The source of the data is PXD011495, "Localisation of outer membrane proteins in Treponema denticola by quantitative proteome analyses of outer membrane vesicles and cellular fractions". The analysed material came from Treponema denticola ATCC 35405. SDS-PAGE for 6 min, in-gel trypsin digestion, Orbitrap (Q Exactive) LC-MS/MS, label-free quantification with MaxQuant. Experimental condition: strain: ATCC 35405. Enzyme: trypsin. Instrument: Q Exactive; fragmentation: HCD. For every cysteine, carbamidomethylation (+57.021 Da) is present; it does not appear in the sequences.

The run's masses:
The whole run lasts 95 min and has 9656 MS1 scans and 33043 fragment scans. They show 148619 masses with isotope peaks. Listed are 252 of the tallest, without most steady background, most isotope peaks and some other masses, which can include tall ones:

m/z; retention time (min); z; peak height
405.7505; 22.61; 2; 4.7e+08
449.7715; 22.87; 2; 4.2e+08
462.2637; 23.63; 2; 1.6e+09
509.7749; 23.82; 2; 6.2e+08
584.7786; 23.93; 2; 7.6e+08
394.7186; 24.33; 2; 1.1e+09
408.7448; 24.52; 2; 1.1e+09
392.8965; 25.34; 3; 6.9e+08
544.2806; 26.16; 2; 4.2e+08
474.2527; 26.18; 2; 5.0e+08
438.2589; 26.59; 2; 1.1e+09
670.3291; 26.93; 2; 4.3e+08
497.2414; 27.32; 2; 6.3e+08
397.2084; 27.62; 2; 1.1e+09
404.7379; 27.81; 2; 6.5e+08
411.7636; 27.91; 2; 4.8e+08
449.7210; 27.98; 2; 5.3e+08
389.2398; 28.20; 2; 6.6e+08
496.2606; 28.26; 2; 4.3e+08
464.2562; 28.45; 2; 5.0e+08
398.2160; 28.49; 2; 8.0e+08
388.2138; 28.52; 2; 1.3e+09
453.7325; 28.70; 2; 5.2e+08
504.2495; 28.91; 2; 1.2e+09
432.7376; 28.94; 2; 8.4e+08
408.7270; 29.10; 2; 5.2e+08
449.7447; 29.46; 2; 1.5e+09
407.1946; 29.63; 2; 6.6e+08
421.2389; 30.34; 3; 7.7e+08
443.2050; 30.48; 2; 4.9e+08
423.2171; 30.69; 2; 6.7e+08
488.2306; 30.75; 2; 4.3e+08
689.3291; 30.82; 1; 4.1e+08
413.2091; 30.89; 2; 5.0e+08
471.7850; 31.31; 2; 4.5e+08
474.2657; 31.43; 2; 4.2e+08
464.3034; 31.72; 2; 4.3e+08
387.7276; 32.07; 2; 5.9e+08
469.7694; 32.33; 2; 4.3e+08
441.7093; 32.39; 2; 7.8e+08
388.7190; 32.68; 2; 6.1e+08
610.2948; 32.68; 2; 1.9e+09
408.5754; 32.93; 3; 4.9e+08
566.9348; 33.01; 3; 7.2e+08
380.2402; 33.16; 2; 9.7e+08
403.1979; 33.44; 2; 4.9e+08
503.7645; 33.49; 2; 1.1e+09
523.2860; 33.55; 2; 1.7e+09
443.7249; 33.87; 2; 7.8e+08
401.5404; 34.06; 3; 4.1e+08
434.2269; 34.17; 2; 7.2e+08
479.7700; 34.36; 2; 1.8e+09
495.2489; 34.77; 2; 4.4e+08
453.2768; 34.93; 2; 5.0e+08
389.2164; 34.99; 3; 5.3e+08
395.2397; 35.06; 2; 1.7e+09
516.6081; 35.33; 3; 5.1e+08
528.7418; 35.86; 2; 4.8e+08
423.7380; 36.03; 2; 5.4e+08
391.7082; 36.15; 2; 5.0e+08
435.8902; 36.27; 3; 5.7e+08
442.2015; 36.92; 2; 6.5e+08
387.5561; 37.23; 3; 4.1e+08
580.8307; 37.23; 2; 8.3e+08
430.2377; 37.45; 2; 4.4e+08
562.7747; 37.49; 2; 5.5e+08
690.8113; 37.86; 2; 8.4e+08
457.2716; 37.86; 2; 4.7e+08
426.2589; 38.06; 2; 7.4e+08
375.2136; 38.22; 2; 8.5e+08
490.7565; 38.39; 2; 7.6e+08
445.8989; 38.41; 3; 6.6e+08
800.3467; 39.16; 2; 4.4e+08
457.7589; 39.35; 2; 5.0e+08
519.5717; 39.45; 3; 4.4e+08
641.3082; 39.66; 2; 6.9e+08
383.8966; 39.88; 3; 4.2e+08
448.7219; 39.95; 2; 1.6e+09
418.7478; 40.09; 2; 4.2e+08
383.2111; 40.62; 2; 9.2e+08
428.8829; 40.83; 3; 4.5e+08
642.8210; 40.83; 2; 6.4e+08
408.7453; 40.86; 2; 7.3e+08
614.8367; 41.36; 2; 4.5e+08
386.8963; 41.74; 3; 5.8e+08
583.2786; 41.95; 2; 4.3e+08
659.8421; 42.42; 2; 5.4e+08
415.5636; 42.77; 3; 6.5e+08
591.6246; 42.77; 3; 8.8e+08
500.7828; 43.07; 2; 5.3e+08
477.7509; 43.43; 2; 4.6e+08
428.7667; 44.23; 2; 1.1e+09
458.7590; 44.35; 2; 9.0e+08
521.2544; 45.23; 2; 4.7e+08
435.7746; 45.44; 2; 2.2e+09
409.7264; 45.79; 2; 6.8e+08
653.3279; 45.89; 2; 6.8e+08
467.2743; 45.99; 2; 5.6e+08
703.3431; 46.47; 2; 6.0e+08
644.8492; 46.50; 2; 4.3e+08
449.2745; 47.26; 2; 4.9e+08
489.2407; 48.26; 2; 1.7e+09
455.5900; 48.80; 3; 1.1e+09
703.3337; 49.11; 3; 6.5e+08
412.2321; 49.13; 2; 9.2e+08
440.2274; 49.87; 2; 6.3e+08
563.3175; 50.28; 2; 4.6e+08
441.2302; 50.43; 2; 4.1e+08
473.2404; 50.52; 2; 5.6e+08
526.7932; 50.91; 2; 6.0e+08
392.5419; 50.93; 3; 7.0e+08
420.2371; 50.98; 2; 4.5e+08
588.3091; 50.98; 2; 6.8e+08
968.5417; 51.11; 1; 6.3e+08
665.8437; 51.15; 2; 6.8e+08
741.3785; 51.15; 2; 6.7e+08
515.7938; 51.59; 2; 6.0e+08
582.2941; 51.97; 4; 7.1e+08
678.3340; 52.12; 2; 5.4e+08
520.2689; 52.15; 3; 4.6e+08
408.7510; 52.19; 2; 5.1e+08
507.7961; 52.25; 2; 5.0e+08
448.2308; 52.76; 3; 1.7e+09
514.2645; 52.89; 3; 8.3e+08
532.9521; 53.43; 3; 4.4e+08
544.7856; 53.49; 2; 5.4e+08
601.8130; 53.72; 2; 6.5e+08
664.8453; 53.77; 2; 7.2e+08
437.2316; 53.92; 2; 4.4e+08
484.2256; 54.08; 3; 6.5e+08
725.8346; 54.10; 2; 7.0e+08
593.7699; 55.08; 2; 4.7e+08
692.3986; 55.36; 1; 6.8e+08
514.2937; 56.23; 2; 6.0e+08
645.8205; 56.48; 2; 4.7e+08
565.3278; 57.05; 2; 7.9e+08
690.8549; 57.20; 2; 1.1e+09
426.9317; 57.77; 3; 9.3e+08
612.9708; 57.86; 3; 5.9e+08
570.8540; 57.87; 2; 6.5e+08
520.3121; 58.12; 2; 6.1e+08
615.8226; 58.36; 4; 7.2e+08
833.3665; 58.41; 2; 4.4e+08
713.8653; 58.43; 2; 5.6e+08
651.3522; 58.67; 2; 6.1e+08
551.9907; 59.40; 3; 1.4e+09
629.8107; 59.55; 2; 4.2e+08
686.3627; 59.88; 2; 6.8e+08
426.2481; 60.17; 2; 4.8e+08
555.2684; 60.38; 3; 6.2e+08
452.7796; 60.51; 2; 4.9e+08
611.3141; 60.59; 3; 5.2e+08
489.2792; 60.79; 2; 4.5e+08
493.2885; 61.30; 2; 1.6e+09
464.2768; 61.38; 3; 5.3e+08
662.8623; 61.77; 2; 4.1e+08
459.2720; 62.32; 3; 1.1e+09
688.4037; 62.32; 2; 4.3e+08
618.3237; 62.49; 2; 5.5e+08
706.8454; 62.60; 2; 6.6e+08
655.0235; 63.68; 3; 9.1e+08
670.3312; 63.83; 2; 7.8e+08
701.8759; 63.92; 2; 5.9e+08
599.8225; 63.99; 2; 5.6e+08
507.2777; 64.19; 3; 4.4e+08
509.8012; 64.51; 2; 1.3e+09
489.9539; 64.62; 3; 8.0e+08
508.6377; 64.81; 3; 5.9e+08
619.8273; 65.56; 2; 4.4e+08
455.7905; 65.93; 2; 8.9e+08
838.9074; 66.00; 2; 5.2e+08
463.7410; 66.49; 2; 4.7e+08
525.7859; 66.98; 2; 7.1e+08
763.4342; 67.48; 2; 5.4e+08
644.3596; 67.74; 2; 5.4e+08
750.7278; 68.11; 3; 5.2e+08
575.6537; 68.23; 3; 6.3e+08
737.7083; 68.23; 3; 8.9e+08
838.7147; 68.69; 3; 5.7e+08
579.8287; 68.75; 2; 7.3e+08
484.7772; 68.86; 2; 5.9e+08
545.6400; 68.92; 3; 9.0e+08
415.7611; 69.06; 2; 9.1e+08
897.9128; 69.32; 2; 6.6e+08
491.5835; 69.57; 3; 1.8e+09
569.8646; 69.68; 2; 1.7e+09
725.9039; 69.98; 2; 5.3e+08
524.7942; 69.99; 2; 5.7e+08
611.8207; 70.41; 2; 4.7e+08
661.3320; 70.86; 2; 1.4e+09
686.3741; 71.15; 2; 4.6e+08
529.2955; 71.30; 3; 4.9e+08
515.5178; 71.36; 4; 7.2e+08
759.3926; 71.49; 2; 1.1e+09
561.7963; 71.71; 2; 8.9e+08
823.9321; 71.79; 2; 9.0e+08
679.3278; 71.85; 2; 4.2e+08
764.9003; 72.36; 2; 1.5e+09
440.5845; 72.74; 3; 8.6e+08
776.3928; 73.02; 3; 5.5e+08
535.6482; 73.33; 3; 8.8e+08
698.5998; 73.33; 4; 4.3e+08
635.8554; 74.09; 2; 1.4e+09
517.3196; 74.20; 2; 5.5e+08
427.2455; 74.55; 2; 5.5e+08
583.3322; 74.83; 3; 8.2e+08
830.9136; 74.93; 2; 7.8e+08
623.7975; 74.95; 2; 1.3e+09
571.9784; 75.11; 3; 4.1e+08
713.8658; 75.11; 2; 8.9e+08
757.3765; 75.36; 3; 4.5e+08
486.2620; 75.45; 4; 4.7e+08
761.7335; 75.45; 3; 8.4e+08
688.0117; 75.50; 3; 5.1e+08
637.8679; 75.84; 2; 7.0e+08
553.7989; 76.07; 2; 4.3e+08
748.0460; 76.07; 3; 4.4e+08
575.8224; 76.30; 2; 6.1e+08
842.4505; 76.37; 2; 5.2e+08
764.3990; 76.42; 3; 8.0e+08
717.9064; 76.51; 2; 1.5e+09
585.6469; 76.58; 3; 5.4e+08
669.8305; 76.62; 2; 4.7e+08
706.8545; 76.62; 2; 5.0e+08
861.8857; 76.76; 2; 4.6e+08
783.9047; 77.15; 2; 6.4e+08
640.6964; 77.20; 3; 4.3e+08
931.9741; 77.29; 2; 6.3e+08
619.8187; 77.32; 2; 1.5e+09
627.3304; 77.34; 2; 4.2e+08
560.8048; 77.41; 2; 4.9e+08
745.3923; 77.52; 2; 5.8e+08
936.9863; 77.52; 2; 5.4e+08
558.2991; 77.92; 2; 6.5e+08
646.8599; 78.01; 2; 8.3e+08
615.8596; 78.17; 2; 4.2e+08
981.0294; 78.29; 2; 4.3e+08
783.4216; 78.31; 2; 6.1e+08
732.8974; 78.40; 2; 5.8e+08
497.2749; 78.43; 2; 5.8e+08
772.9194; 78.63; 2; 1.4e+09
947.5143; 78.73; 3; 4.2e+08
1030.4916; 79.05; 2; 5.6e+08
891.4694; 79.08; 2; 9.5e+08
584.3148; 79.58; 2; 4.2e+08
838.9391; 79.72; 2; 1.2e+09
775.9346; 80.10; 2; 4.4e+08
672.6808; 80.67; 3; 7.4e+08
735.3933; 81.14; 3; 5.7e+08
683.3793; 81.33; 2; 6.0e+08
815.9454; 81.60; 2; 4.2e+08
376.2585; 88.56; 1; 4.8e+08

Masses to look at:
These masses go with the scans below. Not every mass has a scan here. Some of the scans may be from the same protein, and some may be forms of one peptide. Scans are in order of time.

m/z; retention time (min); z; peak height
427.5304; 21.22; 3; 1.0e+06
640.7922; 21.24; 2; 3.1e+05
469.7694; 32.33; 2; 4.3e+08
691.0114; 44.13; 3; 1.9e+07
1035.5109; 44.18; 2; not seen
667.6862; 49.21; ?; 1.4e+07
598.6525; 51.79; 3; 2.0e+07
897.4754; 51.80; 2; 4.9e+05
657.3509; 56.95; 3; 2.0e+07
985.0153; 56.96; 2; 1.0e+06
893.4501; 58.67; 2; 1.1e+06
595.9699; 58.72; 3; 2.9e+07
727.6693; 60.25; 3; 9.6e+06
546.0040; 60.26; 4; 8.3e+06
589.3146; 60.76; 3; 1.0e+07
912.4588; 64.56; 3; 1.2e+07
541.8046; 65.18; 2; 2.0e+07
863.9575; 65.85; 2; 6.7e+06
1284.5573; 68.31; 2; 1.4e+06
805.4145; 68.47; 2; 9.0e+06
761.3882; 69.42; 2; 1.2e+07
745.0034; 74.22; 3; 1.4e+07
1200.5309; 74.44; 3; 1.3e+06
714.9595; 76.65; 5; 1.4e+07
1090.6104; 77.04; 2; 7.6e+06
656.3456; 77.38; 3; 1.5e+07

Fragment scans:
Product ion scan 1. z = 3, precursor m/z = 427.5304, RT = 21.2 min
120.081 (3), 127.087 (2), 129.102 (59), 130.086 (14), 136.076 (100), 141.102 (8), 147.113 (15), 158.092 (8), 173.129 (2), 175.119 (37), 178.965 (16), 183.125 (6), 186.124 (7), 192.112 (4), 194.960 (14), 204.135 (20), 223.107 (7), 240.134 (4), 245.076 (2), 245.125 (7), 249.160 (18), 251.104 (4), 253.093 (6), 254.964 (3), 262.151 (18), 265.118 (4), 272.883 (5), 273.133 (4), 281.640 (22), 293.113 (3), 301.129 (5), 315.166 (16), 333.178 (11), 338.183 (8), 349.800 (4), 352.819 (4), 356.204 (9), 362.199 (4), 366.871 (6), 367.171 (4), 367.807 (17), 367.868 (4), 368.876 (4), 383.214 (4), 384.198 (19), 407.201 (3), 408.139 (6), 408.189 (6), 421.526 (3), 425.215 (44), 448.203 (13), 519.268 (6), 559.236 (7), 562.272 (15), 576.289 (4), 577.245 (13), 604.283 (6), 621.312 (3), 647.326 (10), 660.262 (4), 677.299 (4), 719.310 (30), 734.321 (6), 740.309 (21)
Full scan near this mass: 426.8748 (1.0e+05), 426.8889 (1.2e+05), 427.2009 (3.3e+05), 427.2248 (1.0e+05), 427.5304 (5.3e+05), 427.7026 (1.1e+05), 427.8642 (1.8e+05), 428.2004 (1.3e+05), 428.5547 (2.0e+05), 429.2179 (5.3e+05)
Top hit: [+26.0157]-RGGSYGDHYSR
P(correct): 90%
From: Conserved domain protein (TDE_0571, Q73Q72)
Identified fragments: imm(Y) 136.076, y1-NH3 158.092, y1 175.119, b1 183.125, internal SY-CO 223.107, y2-NH3 245.125, internal SY 251.104, internal DH 253.093, y2 262.151, internal HY-CO 273.133, y4²⁺ 281.640, internal HY 301.129, a4 356.204, b4-NH3 367.171, b4 384.198, y3-H2O 407.201, y3-NH3 408.189, precursor-H2O³⁺ 421.526, y3 425.215, y4 562.272, a6 576.289, b6 604.283, y5 677.299, b7 719.310, y6 734.321

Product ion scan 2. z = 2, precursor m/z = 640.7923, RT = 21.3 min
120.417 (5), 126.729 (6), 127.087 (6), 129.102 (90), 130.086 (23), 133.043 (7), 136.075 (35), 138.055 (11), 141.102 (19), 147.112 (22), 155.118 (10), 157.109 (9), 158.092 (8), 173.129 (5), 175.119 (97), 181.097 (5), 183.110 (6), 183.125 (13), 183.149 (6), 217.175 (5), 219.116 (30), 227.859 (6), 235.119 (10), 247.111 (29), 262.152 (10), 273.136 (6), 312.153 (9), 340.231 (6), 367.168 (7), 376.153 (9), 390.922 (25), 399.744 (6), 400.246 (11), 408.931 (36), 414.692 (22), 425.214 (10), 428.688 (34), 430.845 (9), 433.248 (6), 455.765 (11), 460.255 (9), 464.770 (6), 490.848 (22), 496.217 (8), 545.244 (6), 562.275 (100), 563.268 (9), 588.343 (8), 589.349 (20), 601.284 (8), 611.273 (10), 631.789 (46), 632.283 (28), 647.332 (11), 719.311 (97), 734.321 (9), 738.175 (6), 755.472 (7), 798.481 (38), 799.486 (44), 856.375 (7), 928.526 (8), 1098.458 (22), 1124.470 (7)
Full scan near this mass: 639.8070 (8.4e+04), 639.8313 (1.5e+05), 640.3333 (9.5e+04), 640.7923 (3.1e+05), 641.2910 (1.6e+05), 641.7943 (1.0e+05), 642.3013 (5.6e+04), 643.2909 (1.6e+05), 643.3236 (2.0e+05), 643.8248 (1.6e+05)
Same neutral mass as scan 1, in a different charge state and at about the same time. Shared peaks include scan 1's b1, b7, y1, y2, y3, y4 and y6.
Top hit: [+26.0157]-RGGSYGDHYSR
P(correct): 80%
Lower-ranked matches: none of these 20%
From: Conserved domain protein (TDE_0571, Q73Q72), if the peptide is right
Identified fragments: imm(Y) 136.075, y1-H2O 157.109, y1-NH3 158.092, y1 175.119, b1 183.125, y2 262.152, b4-NH3 367.168, y3 425.214, b8²⁺ 428.688, y4-NH3 545.244, y4 562.275, precursor-H2O²⁺ 631.789, precursor-NH3²⁺ 632.283, b7 719.311, y6 734.321, b8 856.375, y10 1098.458

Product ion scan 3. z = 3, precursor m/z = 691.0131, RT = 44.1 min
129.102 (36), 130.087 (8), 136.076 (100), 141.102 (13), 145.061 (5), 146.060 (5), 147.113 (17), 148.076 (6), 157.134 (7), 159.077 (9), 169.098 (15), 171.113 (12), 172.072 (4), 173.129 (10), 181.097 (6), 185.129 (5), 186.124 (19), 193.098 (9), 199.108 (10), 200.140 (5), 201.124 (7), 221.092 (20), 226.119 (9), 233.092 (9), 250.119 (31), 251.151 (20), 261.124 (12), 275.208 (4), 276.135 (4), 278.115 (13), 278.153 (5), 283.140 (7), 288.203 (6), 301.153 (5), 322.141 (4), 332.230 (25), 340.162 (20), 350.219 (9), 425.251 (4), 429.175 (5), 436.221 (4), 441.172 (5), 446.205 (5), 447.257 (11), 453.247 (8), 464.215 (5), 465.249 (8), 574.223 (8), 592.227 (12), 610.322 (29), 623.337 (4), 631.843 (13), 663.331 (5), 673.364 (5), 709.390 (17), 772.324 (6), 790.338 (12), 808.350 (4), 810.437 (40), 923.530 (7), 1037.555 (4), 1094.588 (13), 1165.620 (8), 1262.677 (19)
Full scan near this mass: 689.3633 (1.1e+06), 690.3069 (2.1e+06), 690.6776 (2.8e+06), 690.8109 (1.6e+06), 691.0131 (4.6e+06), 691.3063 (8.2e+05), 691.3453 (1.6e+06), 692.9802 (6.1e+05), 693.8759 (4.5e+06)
Top hit: YGTGSGSPTPAGNITVYDGKK at M+1
P(correct): 99%
From: Conserved domain protein (TDE_0571, Q73Q72)
Identified fragments: y1-H2O 129.102, y1-NH3 130.087, imm(Y) 136.076, internal PA-CO 141.102, internal GS 145.061, y1 147.113, internal GT 159.077, internal PA 169.098, internal PT-CO 171.113, internal GN 172.072, internal TV-CO 173.129, internal PT-H2O 181.097, internal GK 186.124, a2 193.098, internal PT 199.108, internal TV 201.124, b2 221.092, internal PAG 226.119, y2 275.208, internal DGK 301.153, b3 322.141, y3 332.230, internal PAGN 340.162, y4 447.257, internal PAGNI 453.247, internal YDGK 464.215, y5 610.322, y12²⁺ 631.843, y13-H2O²⁺ 673.364, y6 709.390, b9-H2O 790.338, b9 808.350, y7 810.437, y8 923.530, y9 1037.555, y10 1094.588, y11 1165.620, y12 1262.677

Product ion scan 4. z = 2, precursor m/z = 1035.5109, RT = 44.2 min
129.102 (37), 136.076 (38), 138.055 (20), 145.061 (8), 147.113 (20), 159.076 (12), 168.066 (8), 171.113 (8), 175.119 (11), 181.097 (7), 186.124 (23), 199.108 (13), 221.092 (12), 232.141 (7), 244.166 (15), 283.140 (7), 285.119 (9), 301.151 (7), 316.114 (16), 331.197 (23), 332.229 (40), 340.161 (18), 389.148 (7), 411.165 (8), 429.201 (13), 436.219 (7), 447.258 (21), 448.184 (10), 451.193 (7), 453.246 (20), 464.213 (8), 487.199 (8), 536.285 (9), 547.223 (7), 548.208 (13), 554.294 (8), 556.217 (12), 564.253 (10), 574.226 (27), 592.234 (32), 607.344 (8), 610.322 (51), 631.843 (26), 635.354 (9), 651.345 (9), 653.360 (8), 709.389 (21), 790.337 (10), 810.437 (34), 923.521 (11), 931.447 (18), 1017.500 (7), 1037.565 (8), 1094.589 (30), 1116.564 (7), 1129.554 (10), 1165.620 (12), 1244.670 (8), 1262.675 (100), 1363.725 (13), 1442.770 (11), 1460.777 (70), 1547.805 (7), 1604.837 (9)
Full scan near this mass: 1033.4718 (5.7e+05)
Top hit: YGTGSGSPTPAGNITVYDGKK
P(correct): 99%
From: Conserved domain protein (TDE_0571, Q73Q72)
Identified fragments: y1-H2O 129.102, imm(Y) 136.076, internal GS 145.061, y1 147.113, internal GT 159.076, internal PT-CO 171.113, internal PT-H2O 181.097, internal GK 186.124, internal PT 199.108, b2 221.092, internal DGK 301.151, y3 332.229, internal PAGN 340.161, y4 447.258, b5-H2O 448.184, internal PAGNI 453.246, internal YDGK 464.213, internal PAGNIT 554.294, b7-H2O 592.234, y5 610.322, y12²⁺ 631.843, y6 709.389, b9-H2O 790.337, y7 810.437, y8 923.521, y9 1037.565, y10 1094.589, y11 1165.620, y12-H2O 1244.670, y12 1262.675, y13 1363.725, y14-H2O 1442.770, y14 1460.777, y15 1547.805, y16 1604.837

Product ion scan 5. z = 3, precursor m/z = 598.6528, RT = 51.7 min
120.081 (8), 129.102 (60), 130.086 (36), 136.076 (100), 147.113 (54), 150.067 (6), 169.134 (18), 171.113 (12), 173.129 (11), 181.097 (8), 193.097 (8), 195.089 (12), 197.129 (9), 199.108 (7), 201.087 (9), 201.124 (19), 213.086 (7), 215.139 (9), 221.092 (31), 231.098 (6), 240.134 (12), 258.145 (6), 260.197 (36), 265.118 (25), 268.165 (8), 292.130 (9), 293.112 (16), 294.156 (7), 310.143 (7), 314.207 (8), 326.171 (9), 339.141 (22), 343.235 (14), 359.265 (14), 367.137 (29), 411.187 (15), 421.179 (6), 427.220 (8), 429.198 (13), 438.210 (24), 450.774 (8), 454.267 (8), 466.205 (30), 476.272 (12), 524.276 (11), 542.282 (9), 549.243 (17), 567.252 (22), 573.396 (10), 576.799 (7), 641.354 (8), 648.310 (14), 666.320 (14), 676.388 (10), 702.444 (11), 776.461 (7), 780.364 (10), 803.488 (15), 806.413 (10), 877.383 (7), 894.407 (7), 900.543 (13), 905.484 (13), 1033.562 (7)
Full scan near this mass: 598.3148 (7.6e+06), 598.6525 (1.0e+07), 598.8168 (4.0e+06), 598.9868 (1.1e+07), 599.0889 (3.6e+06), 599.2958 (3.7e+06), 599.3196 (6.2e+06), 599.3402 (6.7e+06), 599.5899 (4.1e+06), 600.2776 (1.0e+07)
Top hit: GDGHVTVNNPTETIVIK
P(correct): 99%
From: Conserved domain protein (TDE_0571, Q73Q72)
Identified fragments: y1-H2O 129.102, y1-NH3 130.086, y1 147.113, y2 260.197, internal GHV 294.156, internal TIV 314.207, a4 339.141, y3 359.265, b4 367.137, internal PTET 429.198, a5 438.210, y8²⁺ 450.774, b5 466.205, internal PTETI 542.282, b6-H2O 549.243, b6 567.252, y5 573.396, internal PTETIV 641.354, b7-H2O 648.310, b7 666.320, y6 702.444, b8 780.364, y7 803.488, b9-NH3 877.383, b9 894.407, y8 900.543

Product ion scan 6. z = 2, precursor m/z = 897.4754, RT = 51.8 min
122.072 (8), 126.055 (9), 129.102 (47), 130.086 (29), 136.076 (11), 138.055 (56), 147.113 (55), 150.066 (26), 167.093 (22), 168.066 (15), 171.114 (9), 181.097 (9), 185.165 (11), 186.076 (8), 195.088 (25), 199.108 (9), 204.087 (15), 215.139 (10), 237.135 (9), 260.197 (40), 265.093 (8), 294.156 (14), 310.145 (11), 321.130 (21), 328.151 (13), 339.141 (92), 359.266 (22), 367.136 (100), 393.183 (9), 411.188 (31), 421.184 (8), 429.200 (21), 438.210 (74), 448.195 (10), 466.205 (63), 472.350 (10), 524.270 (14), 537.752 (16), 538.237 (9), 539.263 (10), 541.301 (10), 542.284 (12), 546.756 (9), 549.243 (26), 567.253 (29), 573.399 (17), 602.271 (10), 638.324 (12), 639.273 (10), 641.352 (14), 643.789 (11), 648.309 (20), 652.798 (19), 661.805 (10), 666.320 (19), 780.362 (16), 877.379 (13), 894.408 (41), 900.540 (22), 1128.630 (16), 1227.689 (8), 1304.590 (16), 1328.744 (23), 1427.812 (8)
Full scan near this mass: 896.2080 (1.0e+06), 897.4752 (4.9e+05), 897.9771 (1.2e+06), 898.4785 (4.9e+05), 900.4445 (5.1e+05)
The same neutral mass as scan 5, in a different charge state and at about the same time. The peaks in common include that scan's b7, b8, b9, y1, y2, y3, y5 and y8.
Top hit: GDGHVTVNNPTETIVIK
P(correct): 99%
From: Conserved domain protein (TDE_0571, Q73Q72)
Identified fragments: y1-H2O 129.102, y1-NH3 130.086, y1 147.113, internal GH-CO 167.093, internal PT-CO 171.114, internal PT-H2O 181.097, internal GH 195.088, internal PT 199.108, internal TI 215.139, internal HV 237.135, y2 260.197, internal GHV 294.156, internal PTE 328.151, a4 339.141, y3 359.266, b4 367.136, internal PTET 429.200, a5 438.210, b5-H2O 448.195, b5 466.205, y4 472.350, b11-H2O²⁺ 537.752, internal PTETI 542.284, b11²⁺ 546.756, b6-H2O 549.243, b6 567.253, y5 573.399, b12-H2O²⁺ 602.271, a7 638.324, internal PTETIV 641.352, b7-H2O 648.309, b13-H2O²⁺ 652.798, b13²⁺ 661.805, b7 666.320, b8 780.362, b9-NH3 877.379, b9 894.408, y8 900.540, y10 1128.630, y11 1227.689, b13-H2O 1304.590, y12 1328.744, y13 1427.812

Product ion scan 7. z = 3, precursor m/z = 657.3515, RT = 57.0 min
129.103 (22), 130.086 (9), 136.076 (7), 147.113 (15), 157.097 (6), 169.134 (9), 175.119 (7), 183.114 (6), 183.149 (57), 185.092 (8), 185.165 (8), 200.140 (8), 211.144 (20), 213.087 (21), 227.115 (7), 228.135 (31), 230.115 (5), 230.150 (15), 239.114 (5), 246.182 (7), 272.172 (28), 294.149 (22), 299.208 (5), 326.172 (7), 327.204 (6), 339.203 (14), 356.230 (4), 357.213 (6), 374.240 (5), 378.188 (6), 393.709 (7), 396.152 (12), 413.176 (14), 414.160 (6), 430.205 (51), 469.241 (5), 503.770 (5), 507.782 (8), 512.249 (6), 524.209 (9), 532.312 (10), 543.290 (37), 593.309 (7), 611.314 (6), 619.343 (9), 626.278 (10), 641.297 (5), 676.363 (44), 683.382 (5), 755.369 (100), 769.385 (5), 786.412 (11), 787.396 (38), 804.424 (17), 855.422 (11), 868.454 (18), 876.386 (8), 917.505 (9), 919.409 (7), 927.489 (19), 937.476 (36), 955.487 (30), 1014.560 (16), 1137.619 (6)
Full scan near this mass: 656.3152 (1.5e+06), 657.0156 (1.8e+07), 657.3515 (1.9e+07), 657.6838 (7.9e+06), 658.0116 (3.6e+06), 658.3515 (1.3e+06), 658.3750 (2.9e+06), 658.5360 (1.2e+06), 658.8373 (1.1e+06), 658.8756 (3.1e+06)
Top hit: SRADLPDLSPIQGSGTQVK at M+1
P(correct): 99%
From: Conserved domain protein (TDE_0571, Q73Q72)
Identified fragments: y1-H2O 129.103, y1-NH3 130.086, y1 147.113, internal SP-CO 157.097, internal LP-CO 183.149, internal SP 185.092, internal QV-CO 200.140, internal LP 211.144, internal PD 213.087, b2-NH3 227.115, internal QV 228.135, internal TQ 230.115, y2 246.182, internal DLP 326.172, internal PIQ 339.203, y3-H2O 356.230, y3-NH3 357.213, y3 374.240, b7²⁺ 378.188, y8-H2O²⁺ 393.709, b4-NH3 413.176, b4 430.205, b9-H2O²⁺ 469.241, y10²⁺ 507.782, y5 532.312, b5 543.290, y6 619.343, y7 676.363, b7 755.369, y8-H2O 786.412, y8-NH3 787.396, y8 804.424, b8 868.454, y9 917.505, a9 927.489, b9-H2O 937.476, b9 955.487, y10 1014.560

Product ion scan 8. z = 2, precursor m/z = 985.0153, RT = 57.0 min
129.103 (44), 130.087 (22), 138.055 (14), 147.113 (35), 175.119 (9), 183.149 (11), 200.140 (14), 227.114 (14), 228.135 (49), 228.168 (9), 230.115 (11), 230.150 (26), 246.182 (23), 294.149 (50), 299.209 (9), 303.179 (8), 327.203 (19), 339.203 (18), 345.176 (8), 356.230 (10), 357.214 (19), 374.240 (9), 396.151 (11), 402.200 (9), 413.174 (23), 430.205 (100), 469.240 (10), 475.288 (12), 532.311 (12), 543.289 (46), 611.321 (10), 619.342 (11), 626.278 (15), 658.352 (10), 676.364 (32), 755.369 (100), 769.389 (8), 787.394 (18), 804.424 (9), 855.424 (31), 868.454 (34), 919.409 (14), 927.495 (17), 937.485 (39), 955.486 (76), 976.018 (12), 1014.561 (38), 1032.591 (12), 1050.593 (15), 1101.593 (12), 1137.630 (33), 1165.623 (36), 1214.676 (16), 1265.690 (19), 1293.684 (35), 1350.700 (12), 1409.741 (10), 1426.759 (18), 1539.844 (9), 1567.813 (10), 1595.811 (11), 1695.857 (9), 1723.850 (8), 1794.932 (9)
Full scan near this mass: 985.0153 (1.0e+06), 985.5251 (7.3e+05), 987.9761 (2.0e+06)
Top hit: SRADLPDLSPIQGSGTQVK
P(correct): 90%
From: Conserved domain protein (TDE_0571, Q73Q72)
Identified fragments: y1-H2O 129.103, y1-NH3 130.087, y1 147.113, internal QV-CO 200.140, b2-NH3 227.114, internal QV 228.135, internal TQ 230.115, y2 246.182, internal PIQ 339.203, y3-H2O 356.230, y3-NH3 357.214, y3 374.240, b4-NH3 413.174, b4 430.205, b9-H2O²⁺ 469.240, y4 475.288, y5 532.311, b5 543.289, y6 619.342, y7-H2O 658.352, y7 676.364, b7 755.369, y8-NH3 787.394, y8 804.424, b8 868.454, a9 927.495, b9-H2O 937.485, b9 955.486, precursor-H2O²⁺ 976.018, y10 1014.561, y11 1101.593, a11 1137.630, b11 1165.623, y12 1214.676, a12 1265.690, b12 1293.684, b13 1350.700, y14-NH3 1409.741, y14 1426.759, y15 1539.844, a16 1567.813, b16 1595.811, b17 1723.850

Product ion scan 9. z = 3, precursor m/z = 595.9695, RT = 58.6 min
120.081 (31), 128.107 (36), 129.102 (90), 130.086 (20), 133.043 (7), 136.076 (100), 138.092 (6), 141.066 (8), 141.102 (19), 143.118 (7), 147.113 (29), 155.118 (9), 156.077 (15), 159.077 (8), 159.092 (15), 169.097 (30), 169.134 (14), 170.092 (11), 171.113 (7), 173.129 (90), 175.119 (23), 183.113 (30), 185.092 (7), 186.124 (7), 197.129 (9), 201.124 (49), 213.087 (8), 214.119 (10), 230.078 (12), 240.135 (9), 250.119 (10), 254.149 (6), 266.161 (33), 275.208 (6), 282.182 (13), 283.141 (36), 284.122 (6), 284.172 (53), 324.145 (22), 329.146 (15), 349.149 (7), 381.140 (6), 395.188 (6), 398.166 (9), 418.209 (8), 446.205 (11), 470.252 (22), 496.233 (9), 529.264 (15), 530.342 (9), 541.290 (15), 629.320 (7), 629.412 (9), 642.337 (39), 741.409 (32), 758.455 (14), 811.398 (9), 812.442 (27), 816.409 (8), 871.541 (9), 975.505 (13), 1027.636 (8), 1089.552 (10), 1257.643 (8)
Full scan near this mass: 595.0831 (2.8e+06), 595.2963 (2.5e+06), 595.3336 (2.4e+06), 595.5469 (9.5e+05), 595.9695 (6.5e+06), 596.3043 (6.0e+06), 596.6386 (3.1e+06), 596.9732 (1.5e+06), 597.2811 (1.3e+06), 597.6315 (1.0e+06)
Top hit: VTVNDPANYAVTAWHK
P(correct): 99%
From: Conserved domain protein (TDE_0571, Q73Q72)
Identified fragments: y1-H2O 129.102, y1-NH3 130.086, imm(Y) 136.076, internal PA-CO 141.102, internal AV-CO 143.118, y1 147.113, imm(W) 159.092, internal PA 169.097, internal AV 171.113, a2 173.129, b2-H2O 183.113, internal DP-CO 185.092, internal VN-CO 186.124, b2 201.124, internal DP 213.087, internal VN 214.119, internal ND 230.078, y2-H2O 266.161, b3-H2O 282.182, internal PAN 283.141, internal DPA 284.122, y2 284.172, internal WH 324.145, internal VND 329.146, internal ANY 349.149, internal NDPA 398.166, internal PANY 446.205, y3 470.252, internal TAWH 496.233, b5 529.264, y4 541.290, y11²⁺ 629.320, y5 642.337, y6 741.409, b8 811.398, y7 812.442, y8 975.505, y9 1089.552, y11 1257.643

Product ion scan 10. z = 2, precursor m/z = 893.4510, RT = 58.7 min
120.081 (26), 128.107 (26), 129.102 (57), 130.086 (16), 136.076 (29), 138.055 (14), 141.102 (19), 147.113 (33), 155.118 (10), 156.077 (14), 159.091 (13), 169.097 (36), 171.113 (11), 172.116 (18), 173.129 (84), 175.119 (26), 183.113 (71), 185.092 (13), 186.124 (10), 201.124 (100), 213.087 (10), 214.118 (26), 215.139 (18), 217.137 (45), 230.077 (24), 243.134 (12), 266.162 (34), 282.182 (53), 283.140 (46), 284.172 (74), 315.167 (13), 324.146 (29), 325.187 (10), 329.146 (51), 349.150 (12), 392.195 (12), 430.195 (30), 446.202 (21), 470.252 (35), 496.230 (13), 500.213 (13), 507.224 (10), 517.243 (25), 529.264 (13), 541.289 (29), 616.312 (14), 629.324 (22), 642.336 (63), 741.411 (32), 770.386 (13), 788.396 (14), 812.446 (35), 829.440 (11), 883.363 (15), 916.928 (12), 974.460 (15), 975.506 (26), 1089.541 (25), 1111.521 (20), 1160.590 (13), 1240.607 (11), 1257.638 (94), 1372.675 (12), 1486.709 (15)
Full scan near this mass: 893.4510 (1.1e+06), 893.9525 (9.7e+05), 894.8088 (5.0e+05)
The same neutral mass as scan 9, in a different charge state and at about the same time. Recurring here: scan 9's y4, y5, y6, y7, y8, y9, y11 and y11²⁺.
Top hit: VTVNDPANYAVTAWHK
P(correct): 99%
From: Conserved domain protein (TDE_0571, Q73Q72)
Identified fragments: y1-H2O 129.102, y1-NH3 130.086, imm(Y) 136.076, internal PA-CO 141.102, y1 147.113, imm(W) 159.091, internal PA 169.097, internal AV 171.113, a2 173.129, b2-H2O 183.113, internal DP-CO 185.092, internal VN-CO 186.124, b2 201.124, internal DP 213.087, internal VN 214.118, internal ND 230.077, y2-H2O 266.162, b3-H2O 282.182, internal PAN 283.140, y2 284.172, internal TVN 315.167, internal WH 324.146, internal VND 329.146, internal ANY 349.150, internal TVND 430.195, internal PANY 446.202, y3 470.252, internal TAWH 496.230, internal PANYA 517.243, b5 529.264, y4 541.289, internal PANYAV 616.312, y11²⁺ 629.324, y5 642.336, y6 741.411, y7 812.446, b9 974.460, y8 975.506, y9 1089.541, y10 1160.590, y11-NH3 1240.607, y11 1257.638, y12 1372.675, y13 1486.709

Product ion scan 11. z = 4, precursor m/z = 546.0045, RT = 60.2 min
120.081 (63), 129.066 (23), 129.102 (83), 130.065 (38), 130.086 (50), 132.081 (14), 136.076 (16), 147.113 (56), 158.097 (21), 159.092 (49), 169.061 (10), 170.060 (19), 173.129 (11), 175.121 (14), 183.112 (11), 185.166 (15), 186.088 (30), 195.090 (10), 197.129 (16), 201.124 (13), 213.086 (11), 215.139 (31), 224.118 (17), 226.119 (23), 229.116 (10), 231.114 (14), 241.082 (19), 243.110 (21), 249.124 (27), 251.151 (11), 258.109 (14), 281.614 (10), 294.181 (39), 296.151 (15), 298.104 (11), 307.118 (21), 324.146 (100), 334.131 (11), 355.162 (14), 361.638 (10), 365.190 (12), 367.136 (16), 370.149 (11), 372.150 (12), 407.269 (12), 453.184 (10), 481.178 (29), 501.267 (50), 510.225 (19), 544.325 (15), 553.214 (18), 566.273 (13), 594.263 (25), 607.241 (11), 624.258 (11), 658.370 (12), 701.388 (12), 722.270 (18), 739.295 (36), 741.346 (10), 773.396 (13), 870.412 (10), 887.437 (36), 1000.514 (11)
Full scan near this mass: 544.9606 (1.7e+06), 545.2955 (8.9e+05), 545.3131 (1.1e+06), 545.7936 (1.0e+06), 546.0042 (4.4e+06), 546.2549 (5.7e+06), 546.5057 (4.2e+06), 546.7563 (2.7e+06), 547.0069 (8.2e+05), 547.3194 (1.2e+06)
Top hit: WHWNDAGGQEINDNHIFK
P(correct): 99%
From: Conserved domain protein (TDE_0571, Q73Q72)
Identified fragments: imm(F) 120.081, internal AG 129.066, y1-H2O 129.102, y1-NH3 130.086, y1 147.113, imm(W) 159.092, internal GQ 186.088, internal GGQ 243.110, internal HI 251.151, internal QE 258.109, y2 294.181, a2 296.151, b2 324.146, b5-NH3²⁺ 361.638, internal NHI 365.190, internal DNH 367.136, b5²⁺ 370.149, internal GGQE 372.150, y3 407.269, internal NDNH 481.178, b3 510.225, y4 544.325, internal HWND 553.214, b4-NH3 607.241, y5 658.370, b5-NH3 722.270, b5 739.295, y6 773.396, y7-NH3 870.412, y7 887.437, y8 1000.514

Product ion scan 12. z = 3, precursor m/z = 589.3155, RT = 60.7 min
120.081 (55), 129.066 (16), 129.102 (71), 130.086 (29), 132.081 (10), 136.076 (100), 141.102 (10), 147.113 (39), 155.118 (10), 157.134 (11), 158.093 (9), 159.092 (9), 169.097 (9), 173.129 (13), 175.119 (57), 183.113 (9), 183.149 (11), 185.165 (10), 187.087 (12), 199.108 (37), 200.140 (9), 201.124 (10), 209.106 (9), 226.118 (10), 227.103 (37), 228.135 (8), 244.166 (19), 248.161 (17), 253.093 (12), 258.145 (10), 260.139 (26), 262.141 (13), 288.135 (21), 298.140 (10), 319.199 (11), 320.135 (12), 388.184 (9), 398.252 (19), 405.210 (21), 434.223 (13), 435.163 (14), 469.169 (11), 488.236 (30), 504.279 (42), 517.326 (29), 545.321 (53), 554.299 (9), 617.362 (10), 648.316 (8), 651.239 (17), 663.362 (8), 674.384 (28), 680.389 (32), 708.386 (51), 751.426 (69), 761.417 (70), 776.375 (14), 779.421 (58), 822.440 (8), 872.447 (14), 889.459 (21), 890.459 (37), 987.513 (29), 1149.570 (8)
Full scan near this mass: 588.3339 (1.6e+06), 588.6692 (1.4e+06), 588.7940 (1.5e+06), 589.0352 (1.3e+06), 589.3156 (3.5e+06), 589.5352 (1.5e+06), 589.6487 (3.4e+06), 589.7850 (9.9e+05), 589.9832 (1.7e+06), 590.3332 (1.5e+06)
Top hit: RLQFYAPESGIVTER
P(correct): 99%
From: Conserved domain protein (TDE_0571, Q73Q72)
Identified fragments: imm(F) 120.081, imm(Y) 136.076, internal AP-CO 141.102, y1-NH3 158.093, internal AP 169.097, internal VT-CO 173.129, y1 175.119, internal VT-H2O 183.113, internal PE-CO 199.108, internal VT 201.124, internal PE 227.103, internal SGI 258.145, internal APE 298.140, y3-NH3 388.184, b3 398.252, y3 405.210, y4 504.279, a4 517.326, b4 545.321, y5 617.362, y6 674.384, a5 680.389, b5 708.386, a6 751.426, y7 761.417, b6 779.421, y8-H2O 872.447, y8 890.459, y9 987.513, b10 1149.570

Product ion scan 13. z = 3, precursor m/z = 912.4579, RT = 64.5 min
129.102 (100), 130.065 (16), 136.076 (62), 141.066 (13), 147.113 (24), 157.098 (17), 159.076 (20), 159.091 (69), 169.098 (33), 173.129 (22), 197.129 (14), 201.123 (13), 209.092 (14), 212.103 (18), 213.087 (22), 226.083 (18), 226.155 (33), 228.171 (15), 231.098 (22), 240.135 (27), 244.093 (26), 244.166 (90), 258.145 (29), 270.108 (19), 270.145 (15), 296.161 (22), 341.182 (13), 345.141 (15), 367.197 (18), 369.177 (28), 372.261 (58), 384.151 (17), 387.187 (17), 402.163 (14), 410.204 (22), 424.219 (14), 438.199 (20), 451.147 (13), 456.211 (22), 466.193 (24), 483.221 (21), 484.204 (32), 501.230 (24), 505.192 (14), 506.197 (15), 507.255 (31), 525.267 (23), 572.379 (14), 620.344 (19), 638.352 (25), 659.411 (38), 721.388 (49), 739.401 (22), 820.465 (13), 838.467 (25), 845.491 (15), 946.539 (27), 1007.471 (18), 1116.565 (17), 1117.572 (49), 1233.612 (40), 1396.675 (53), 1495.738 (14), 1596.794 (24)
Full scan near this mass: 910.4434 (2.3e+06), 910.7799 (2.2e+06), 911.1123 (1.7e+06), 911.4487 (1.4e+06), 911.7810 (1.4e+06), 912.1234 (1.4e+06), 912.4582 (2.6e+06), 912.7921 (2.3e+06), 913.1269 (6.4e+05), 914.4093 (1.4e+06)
Top hit: VGTENPPTAGTITVYDGDTWSTVKPK at M+1
P(correct): 99%
From: Conserved domain protein (TDE_0571, Q73Q72)
Identified fragments: a2 129.102, imm(Y) 136.076, internal GT-H2O 141.066, y1 147.113, b2 157.098, internal GT 159.076, imm(W) 159.091, internal TV-CO 173.129, internal TV 201.123, internal NP 212.103, internal TE-H2O 213.087, internal EN-H2O 226.083, y2-H2O 226.155, internal VK 228.171, internal TE 231.098, b3-H2O 240.135, internal EN 244.093, y2 244.166, b3 258.145, internal PTA 270.145, internal PPT 296.161, internal TEN 345.141, internal PPTA 367.197, b4-H2O 369.177, y3 372.261, b4 387.187, internal GTEN 402.163, internal NPPT 410.204, internal PPTAG 424.219, internal ENPP 438.199, internal YDGD 451.147, b5-H2O 483.221, b5-NH3 484.204, b5 501.230, internal PPTAGT 525.267, y5 572.379, y6 659.411, y7 845.491, y8 946.539, b11-H2O 1007.471, y21²⁺ 1117.572, y11 1233.612, y12 1396.675, y13 1495.738, y14 1596.794

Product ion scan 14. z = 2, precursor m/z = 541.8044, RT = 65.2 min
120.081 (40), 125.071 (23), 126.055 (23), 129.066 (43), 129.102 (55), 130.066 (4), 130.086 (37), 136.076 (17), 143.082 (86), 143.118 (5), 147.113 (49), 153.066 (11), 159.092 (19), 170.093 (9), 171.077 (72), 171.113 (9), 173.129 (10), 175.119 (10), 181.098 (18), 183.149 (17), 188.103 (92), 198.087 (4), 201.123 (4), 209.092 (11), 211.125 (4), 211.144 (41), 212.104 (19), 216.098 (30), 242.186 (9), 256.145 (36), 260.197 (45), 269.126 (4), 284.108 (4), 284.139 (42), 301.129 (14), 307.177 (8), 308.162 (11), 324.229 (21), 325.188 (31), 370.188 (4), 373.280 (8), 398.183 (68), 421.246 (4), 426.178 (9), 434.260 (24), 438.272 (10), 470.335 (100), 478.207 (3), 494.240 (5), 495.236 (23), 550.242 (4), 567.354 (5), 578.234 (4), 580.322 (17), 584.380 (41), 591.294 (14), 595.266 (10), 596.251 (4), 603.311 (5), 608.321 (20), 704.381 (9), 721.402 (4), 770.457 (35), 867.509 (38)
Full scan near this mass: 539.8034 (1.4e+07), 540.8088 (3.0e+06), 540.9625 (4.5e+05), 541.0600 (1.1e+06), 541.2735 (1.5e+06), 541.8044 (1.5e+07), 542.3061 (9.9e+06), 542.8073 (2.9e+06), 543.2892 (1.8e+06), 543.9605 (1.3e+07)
Top hit: NTPWNPLLK
P(correct): 99%
From: Conserved domain protein (TDE_0571, Q73Q72)
Identified fragments: y1-H2O 129.102, y1-NH3 130.086, y1 147.113, imm(W) 159.092, a2 188.103, b2-H2O 198.087, b2 216.098, y2-H2O 242.186, y2 260.197, internal PLL 324.229, internal NPL 325.188, y3 373.280, internal PWN 398.183, y7²⁺ 434.260, internal NPLL 438.272, y4 470.335, internal PWNP 495.236, y5-NH3 567.354, y5 584.380, b5-H2O 595.266, b5-NH3 596.251, internal PWNPL 608.321, internal PWNPLL 721.402, y6 770.457, y7 867.509

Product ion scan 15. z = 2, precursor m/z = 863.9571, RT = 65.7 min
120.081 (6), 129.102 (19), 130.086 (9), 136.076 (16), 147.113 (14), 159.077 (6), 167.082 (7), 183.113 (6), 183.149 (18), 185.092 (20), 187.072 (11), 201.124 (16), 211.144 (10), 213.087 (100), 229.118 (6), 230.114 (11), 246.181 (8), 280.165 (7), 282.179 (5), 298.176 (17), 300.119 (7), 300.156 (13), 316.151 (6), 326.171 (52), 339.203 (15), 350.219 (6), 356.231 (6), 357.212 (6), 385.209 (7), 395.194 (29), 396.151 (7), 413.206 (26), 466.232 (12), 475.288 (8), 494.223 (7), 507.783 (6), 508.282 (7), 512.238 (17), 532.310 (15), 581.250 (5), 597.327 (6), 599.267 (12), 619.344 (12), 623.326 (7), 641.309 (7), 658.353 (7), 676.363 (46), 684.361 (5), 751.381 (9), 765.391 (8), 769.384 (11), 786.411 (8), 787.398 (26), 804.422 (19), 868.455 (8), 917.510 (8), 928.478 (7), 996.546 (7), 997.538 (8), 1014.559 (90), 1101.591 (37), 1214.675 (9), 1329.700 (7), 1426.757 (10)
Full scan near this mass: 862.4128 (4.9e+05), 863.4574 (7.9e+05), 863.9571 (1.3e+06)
Top hit: ADLPDLSPIQGSGTQVK at M+1
P(correct): 99%
From: Conserved domain protein (TDE_0571, Q73Q72)
Identified fragments: y1-H2O 129.102, y1-NH3 130.086, y1 147.113, a2 159.077, internal SP-H2O 167.082, internal LS-H2O 183.113, internal LP-CO 183.149, internal SP 185.092, b2 187.072, internal LS 201.124, internal LP 211.144, internal PD 213.087, internal DL 229.118, internal TQ 230.114, y2 246.181, internal LSP-H2O 280.165, internal LSP 298.176, b3 300.156, internal DLS 316.151, internal DLP 326.171, internal PIQ 339.203, y3-H2O 356.231, y3-NH3 357.212, internal PDLS 413.206, y4 475.288, b5-H2O 494.223, y10²⁺ 507.783, y10²⁺ isotope 508.282, b5 512.238, y5 532.310, y6 619.344, y7-H2O 658.353, y7 676.363, y8-H2O 786.411, y8-NH3 787.398, y8 804.422, y9 917.510, y10-H2O 996.546, y10-NH3 997.538, y10 1014.559, y11 1101.591, y12 1214.675, y13 1329.700, y14 1426.757

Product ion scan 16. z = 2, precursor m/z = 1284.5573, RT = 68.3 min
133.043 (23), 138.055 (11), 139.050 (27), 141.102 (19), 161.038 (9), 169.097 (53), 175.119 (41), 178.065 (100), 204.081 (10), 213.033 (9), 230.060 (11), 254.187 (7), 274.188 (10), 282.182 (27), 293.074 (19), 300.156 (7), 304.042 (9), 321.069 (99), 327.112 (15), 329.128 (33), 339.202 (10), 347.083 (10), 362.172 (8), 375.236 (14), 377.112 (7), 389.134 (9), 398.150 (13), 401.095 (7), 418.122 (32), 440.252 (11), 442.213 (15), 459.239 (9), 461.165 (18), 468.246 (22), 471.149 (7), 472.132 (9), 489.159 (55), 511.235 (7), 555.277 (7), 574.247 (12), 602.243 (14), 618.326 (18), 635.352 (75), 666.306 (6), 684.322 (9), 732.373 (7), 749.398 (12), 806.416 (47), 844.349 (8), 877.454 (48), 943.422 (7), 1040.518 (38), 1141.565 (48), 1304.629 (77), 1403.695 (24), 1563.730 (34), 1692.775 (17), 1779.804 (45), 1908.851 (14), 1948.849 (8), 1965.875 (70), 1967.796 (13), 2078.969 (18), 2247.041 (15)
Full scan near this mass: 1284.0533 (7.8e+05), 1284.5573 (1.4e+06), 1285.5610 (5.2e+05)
Top hit: CCPALGESECVYTYAGNPYTVR at M+1
P(correct): 99%
From: Conserved domain protein (TDE_0571, Q73Q72)
Identified fragments: a1 133.043, internal PA-CO 141.102, internal PA 169.097, y1 175.119, y2 274.188, internal PAL 282.182, a2 293.074, internal LGE 300.156, b2 321.069, internal CPA 329.128, internal PALG 339.202, internal PYT 362.172, y3 375.236, internal SEC 377.112, b3 418.122, internal CPAL 442.213, a4 461.165, internal PALGE 468.246, b4-H2O 471.149, b4 489.159, internal PALGES 555.277, a5 574.247, b5 602.243, y5-NH3 618.326, y5 635.352, y6-NH3 732.373, y6 749.398, y7 806.416, y8 877.454, y9 1040.518, y10 1141.565, y11 1304.629, y12 1403.695, y13 1563.730, y14 1692.775, y15 1779.804, y16 1908.851, y17-NH3 1948.849, y17 1965.875, y18 2078.969, y20 2247.041

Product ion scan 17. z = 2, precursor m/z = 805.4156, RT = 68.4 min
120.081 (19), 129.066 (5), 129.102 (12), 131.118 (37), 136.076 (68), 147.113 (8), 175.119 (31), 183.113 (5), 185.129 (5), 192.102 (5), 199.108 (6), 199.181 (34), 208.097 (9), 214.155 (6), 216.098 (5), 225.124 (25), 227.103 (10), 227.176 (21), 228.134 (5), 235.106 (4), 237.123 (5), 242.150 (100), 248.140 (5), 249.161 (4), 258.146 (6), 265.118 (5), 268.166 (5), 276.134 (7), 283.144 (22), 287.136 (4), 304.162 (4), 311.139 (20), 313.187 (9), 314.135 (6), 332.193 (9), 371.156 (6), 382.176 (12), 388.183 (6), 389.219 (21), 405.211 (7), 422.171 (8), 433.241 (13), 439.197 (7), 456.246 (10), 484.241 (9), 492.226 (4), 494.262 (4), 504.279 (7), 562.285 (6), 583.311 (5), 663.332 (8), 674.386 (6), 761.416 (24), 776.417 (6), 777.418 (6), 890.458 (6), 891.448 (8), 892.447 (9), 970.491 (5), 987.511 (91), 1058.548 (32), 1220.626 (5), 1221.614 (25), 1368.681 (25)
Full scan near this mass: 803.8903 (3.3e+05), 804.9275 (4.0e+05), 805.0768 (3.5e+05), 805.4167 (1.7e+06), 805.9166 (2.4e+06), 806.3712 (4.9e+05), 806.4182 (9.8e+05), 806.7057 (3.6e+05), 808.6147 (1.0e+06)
Against scan 12, the neutral mass is about 156.11 Da lighter. Shared peaks include scan 12's y1, y3, y4, y6, y7, y8 and y9. Moved by the same mass: scan 12's b3 to 242.150 (b2 here), b4 to 389.219 (b3 here).
Top hit: LQFYAPESGIVTER
P(correct): 99%
From: Conserved domain protein (TDE_0571, Q73Q72)
Identified fragments: imm(F) 120.081, imm(Y) 136.076, y1 175.119, internal PE-CO 199.108, a2 214.155, b2-NH3 225.124, internal PE 227.103, internal YA 235.106, b2 242.150, internal QF-CO 248.140, internal SGI 258.146, internal QF 276.134, internal FY-CO 283.144, y2-NH3 287.136, y2 304.162, internal FY 311.139, internal PES 314.135, internal PESG 371.156, internal FYA 382.176, y3-NH3 388.183, b3 389.219, y3 405.211, internal QFY 439.197, internal PESGI 484.241, y9²⁺ 494.262, y4 504.279, internal PESGIV 583.311, y6 674.386, y7 761.416, y8 890.458, y9-NH3 970.491, y9 987.511, y10 1058.548, y11 1221.614, y12 1368.681

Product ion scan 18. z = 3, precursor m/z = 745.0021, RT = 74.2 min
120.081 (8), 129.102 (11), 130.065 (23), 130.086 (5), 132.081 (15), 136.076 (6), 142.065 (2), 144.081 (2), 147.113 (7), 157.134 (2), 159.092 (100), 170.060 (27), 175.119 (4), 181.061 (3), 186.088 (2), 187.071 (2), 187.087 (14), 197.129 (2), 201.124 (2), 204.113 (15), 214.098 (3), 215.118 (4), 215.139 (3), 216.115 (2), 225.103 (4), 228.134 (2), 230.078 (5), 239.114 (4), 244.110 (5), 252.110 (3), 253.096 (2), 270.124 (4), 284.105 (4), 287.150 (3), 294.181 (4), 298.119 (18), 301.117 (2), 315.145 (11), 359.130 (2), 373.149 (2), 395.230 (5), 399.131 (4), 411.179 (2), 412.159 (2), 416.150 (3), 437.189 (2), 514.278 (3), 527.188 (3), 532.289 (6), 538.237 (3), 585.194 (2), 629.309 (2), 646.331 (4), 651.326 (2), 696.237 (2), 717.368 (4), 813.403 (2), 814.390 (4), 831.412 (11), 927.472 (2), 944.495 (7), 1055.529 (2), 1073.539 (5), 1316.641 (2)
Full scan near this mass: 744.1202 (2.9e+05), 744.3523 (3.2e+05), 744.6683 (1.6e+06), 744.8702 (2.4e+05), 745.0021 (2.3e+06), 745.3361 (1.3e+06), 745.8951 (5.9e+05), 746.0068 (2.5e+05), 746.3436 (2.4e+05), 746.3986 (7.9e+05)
Top hit: WQWNDADGWEINANHTFK at M+1
P(correct): 95%
From: Conserved domain protein (TDE_0571, Q73Q72)
Identified fragments: imm(F) 120.081, y1-H2O 129.102, y1-NH3 130.086, y1 147.113, imm(W) 159.092, internal NA 186.088, internal DA 187.071, internal GW-CO 216.115, internal IN 228.134, internal ND 230.078, internal HT 239.114, internal GW 244.110, internal NH 252.110, a2 287.150, y2 294.181, b2-NH3 298.119, internal NDA 301.117, b2 315.145, internal GWE 373.149, y3 395.230, internal NANH 437.189, y4-H2O 514.278, y4 532.289, y5-NH3 629.309, y5 646.331, y6 717.368, y7-H2O 813.403, y7-NH3 814.390, y7 831.412, y8-NH3 927.472, y8 944.495, y9-H2O 1055.529, y9 1073.539, y11 1316.641

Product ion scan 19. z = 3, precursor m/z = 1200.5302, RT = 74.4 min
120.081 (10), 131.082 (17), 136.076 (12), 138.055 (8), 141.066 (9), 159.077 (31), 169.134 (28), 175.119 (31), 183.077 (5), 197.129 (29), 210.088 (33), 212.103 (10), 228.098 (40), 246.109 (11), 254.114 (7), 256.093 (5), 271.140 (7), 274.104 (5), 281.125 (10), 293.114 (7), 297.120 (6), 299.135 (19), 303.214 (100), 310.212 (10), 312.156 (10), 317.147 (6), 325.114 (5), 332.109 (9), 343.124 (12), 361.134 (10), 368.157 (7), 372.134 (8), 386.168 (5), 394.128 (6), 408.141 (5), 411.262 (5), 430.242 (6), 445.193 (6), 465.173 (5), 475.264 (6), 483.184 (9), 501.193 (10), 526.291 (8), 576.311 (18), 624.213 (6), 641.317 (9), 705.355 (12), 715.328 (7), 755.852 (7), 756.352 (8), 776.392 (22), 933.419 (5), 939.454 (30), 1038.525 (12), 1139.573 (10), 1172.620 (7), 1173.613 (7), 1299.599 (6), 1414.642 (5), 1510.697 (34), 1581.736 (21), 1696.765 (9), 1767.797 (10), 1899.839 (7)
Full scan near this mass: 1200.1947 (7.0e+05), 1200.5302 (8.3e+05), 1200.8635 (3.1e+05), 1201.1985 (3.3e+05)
Top hit: GTSASDPVLTDDYEFTMADAPNCTVYAETGDKR at M+2
P(correct): 99%
From: Conserved domain protein (TDE_0571, Q73Q72)
Identified fragments: imm(F) 120.081, a2 131.082, imm(Y) 136.076, b2-H2O 141.066, b2 159.077, internal PV-CO 169.134, y1 175.119, internal PV 197.129, internal PN 212.103, b3-H2O 228.098, b3 246.109, internal ASD-H2O 256.093, internal ASD 274.104, internal YE 293.114, b4-H2O 299.135, y2 303.214, internal PVL 310.212, internal DPV 312.156, b4 317.147, internal TDD 332.109, internal SASD 361.134, internal PNC 372.134, b5-H2O 386.168, internal DDY 394.128, internal DYE 408.141, internal PVLT 411.262, internal LTDD 445.193, y4 475.264, b6-H2O 501.193, internal PVLTD 526.291, y5 576.311, internal PVLTDD 641.317, y6 705.355, b8 715.328, y13²⁺ 755.852, y13²⁺ isotope 756.352, y7 776.392, y8 939.454, y9 1038.525, y10 1139.573, y11 1299.599, y13 1510.697, y14 1581.736, y15 1696.765, y16 1767.797

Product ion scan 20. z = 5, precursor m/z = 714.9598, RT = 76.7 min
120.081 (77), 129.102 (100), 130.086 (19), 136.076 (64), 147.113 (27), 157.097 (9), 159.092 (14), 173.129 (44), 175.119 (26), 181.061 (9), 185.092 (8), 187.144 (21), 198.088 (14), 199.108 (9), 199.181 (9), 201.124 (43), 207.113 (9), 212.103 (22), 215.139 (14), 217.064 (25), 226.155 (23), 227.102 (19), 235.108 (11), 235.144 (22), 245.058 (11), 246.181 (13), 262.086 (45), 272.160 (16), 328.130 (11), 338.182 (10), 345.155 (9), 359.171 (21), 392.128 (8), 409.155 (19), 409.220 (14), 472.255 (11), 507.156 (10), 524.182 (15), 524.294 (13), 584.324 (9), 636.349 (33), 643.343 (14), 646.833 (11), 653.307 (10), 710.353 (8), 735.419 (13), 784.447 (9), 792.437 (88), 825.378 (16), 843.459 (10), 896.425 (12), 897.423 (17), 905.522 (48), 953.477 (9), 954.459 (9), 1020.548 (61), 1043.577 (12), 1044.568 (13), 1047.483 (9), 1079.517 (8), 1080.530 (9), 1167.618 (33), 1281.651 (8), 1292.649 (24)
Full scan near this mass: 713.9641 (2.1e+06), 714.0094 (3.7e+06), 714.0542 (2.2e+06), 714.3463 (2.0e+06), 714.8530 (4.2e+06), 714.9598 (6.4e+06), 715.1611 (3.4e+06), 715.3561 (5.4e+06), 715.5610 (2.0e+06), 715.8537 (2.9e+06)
Top hit: ISPKPNFLIDTWHLGEDENAPELKDADMFVK at M+1
P(correct): 90%
From: Conserved domain protein (TDE_0571, Q73Q72)
Identified fragments: imm(F) 120.081, y1-H2O 129.102, y1-NH3 130.086, y1 147.113, imm(W) 159.092, a2 173.129, b2 201.124, y2 246.181, internal PNF 359.171, internal PNFL 472.255, y4 524.294, internal PKPNF 584.324, y11²⁺ 646.833, y6 710.353, b7 784.447, y7 825.378, y8 953.477, y19²⁺ 1079.517, y11 1292.649

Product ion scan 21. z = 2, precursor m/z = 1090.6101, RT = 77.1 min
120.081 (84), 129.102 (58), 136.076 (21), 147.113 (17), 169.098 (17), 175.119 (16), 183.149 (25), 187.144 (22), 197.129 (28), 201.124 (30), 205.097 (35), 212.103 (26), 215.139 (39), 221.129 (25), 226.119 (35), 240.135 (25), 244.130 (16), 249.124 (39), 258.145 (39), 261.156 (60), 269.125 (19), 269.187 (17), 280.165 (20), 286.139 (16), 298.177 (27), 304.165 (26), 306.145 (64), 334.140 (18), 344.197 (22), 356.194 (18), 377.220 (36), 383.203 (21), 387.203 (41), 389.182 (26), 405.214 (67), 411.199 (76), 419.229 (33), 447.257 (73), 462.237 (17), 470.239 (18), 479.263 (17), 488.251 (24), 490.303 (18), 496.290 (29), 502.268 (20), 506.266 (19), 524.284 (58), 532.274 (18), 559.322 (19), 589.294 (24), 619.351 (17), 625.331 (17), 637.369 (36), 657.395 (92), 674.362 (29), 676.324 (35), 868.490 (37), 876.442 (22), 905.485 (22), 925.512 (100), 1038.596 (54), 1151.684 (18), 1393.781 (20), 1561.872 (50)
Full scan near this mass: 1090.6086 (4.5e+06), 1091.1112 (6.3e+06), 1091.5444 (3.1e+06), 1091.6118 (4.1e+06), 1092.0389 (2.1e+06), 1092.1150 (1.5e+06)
Top hit: ITFGVTPAGGGAILGPNPISVNK
P(correct): 99%
From: Conserved domain protein (TDE_0571, Q73Q72)
Identified fragments: imm(F) 120.081, y1-H2O 129.102, y1 147.113, a2 187.144, b2-H2O 197.129, b2 215.139, internal PAG 226.119, internal GVT-H2O 240.135, y2-NH3 244.130, internal GVT 258.145, y2 261.156, internal GPN 269.125, internal VTP-H2O 280.165, internal VTP 298.177, internal FGV 304.165, internal TFG 306.145, b3-H2O 344.197, internal TFGV 405.214, internal PAGGGA 411.199, b4 419.229, y4 447.257, b6 619.351, y6 657.395, y8 868.490, y9 925.512, y10 1038.596, y11 1151.684, y15 1393.781, y17 1561.872
Apparently also in the isolation window: GIDFAIEQGEFVSISGPSGSGK, charge 2, m/z 1091.54; its peaks: b3 286.139, y6 532.274, y7 589.294, y8 676.324, y10 876.442

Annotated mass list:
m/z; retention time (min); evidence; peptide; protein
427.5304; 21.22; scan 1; [+26.0157]-RGGSYGDHYSR; Conserved domain protein (Q73Q72)
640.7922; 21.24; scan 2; [+26.0157]-RGGSYGDHYSR (uncertain); Conserved domain protein (Q73Q72), if the peptide is right
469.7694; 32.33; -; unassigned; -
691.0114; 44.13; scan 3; YGTGSGSPTPAGNITVYDGKK at M+1; Conserved domain protein (Q73Q72)
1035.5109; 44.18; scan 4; YGTGSGSPTPAGNITVYDGKK; Conserved domain protein (Q73Q72)
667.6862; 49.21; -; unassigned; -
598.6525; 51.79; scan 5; GDGHVTVNNPTETIVIK; Conserved domain protein (Q73Q72)
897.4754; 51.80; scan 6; GDGHVTVNNPTETIVIK; Conserved domain protein (Q73Q72)
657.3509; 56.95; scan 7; SRADLPDLSPIQGSGTQVK at M+1; Conserved domain protein (Q73Q72)
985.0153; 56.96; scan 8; SRADLPDLSPIQGSGTQVK; Conserved domain protein (Q73Q72)
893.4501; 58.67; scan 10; VTVNDPANYAVTAWHK; Conserved domain protein (Q73Q72)
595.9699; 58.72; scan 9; VTVNDPANYAVTAWHK; Conserved domain protein (Q73Q72)
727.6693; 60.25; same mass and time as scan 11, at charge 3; WHWNDAGGQEINDNHIFK; Conserved domain protein (Q73Q72)
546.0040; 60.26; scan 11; WHWNDAGGQEINDNHIFK; Conserved domain protein (Q73Q72)
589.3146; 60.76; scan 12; RLQFYAPESGIVTER; Conserved domain protein (Q73Q72)
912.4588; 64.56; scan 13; VGTENPPTAGTITVYDGDTWSTVKPK at M+1; Conserved domain protein (Q73Q72)
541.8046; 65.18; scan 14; NTPWNPLLK; Conserved domain protein (Q73Q72)
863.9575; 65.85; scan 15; ADLPDLSPIQGSGTQVK at M+1; Conserved domain protein (Q73Q72)
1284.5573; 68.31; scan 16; CCPALGESECVYTYAGNPYTVR at M+1; Conserved domain protein (Q73Q72)
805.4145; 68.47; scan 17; LQFYAPESGIVTER; Conserved domain protein (Q73Q72)
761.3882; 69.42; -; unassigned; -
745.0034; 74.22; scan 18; WQWNDADGWEINANHTFK at M+1; Conserved domain protein (Q73Q72)
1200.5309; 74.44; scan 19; GTSASDPVLTDDYEFTMADAPNCTVYAETGDKR at M+2; Conserved domain protein (Q73Q72)
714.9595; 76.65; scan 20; ISPKPNFLIDTWHLGEDENAPELKDADMFVK at M+1; Conserved domain protein (Q73Q72)
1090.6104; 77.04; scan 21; ITFGVTPAGGGAILGPNPISVNK; Conserved domain protein (Q73Q72)
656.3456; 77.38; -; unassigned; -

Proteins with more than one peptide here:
- Scans 1, 3, 4, 5, 6, 7, 8, 9, 10, 11, 12, 13, 14, 15, 16, 17, 18, 19, 20 and 21: 16 peptides of Conserved domain protein (TDE_0571, Q73Q72). These scans cover residues 81-111, 119-169, 221-237, 253-301, 308-328, 351-368, 394-419, 438-455, 482-496, 588-609 and 724-734 of its 760 residues. Scan 2 may belong here too.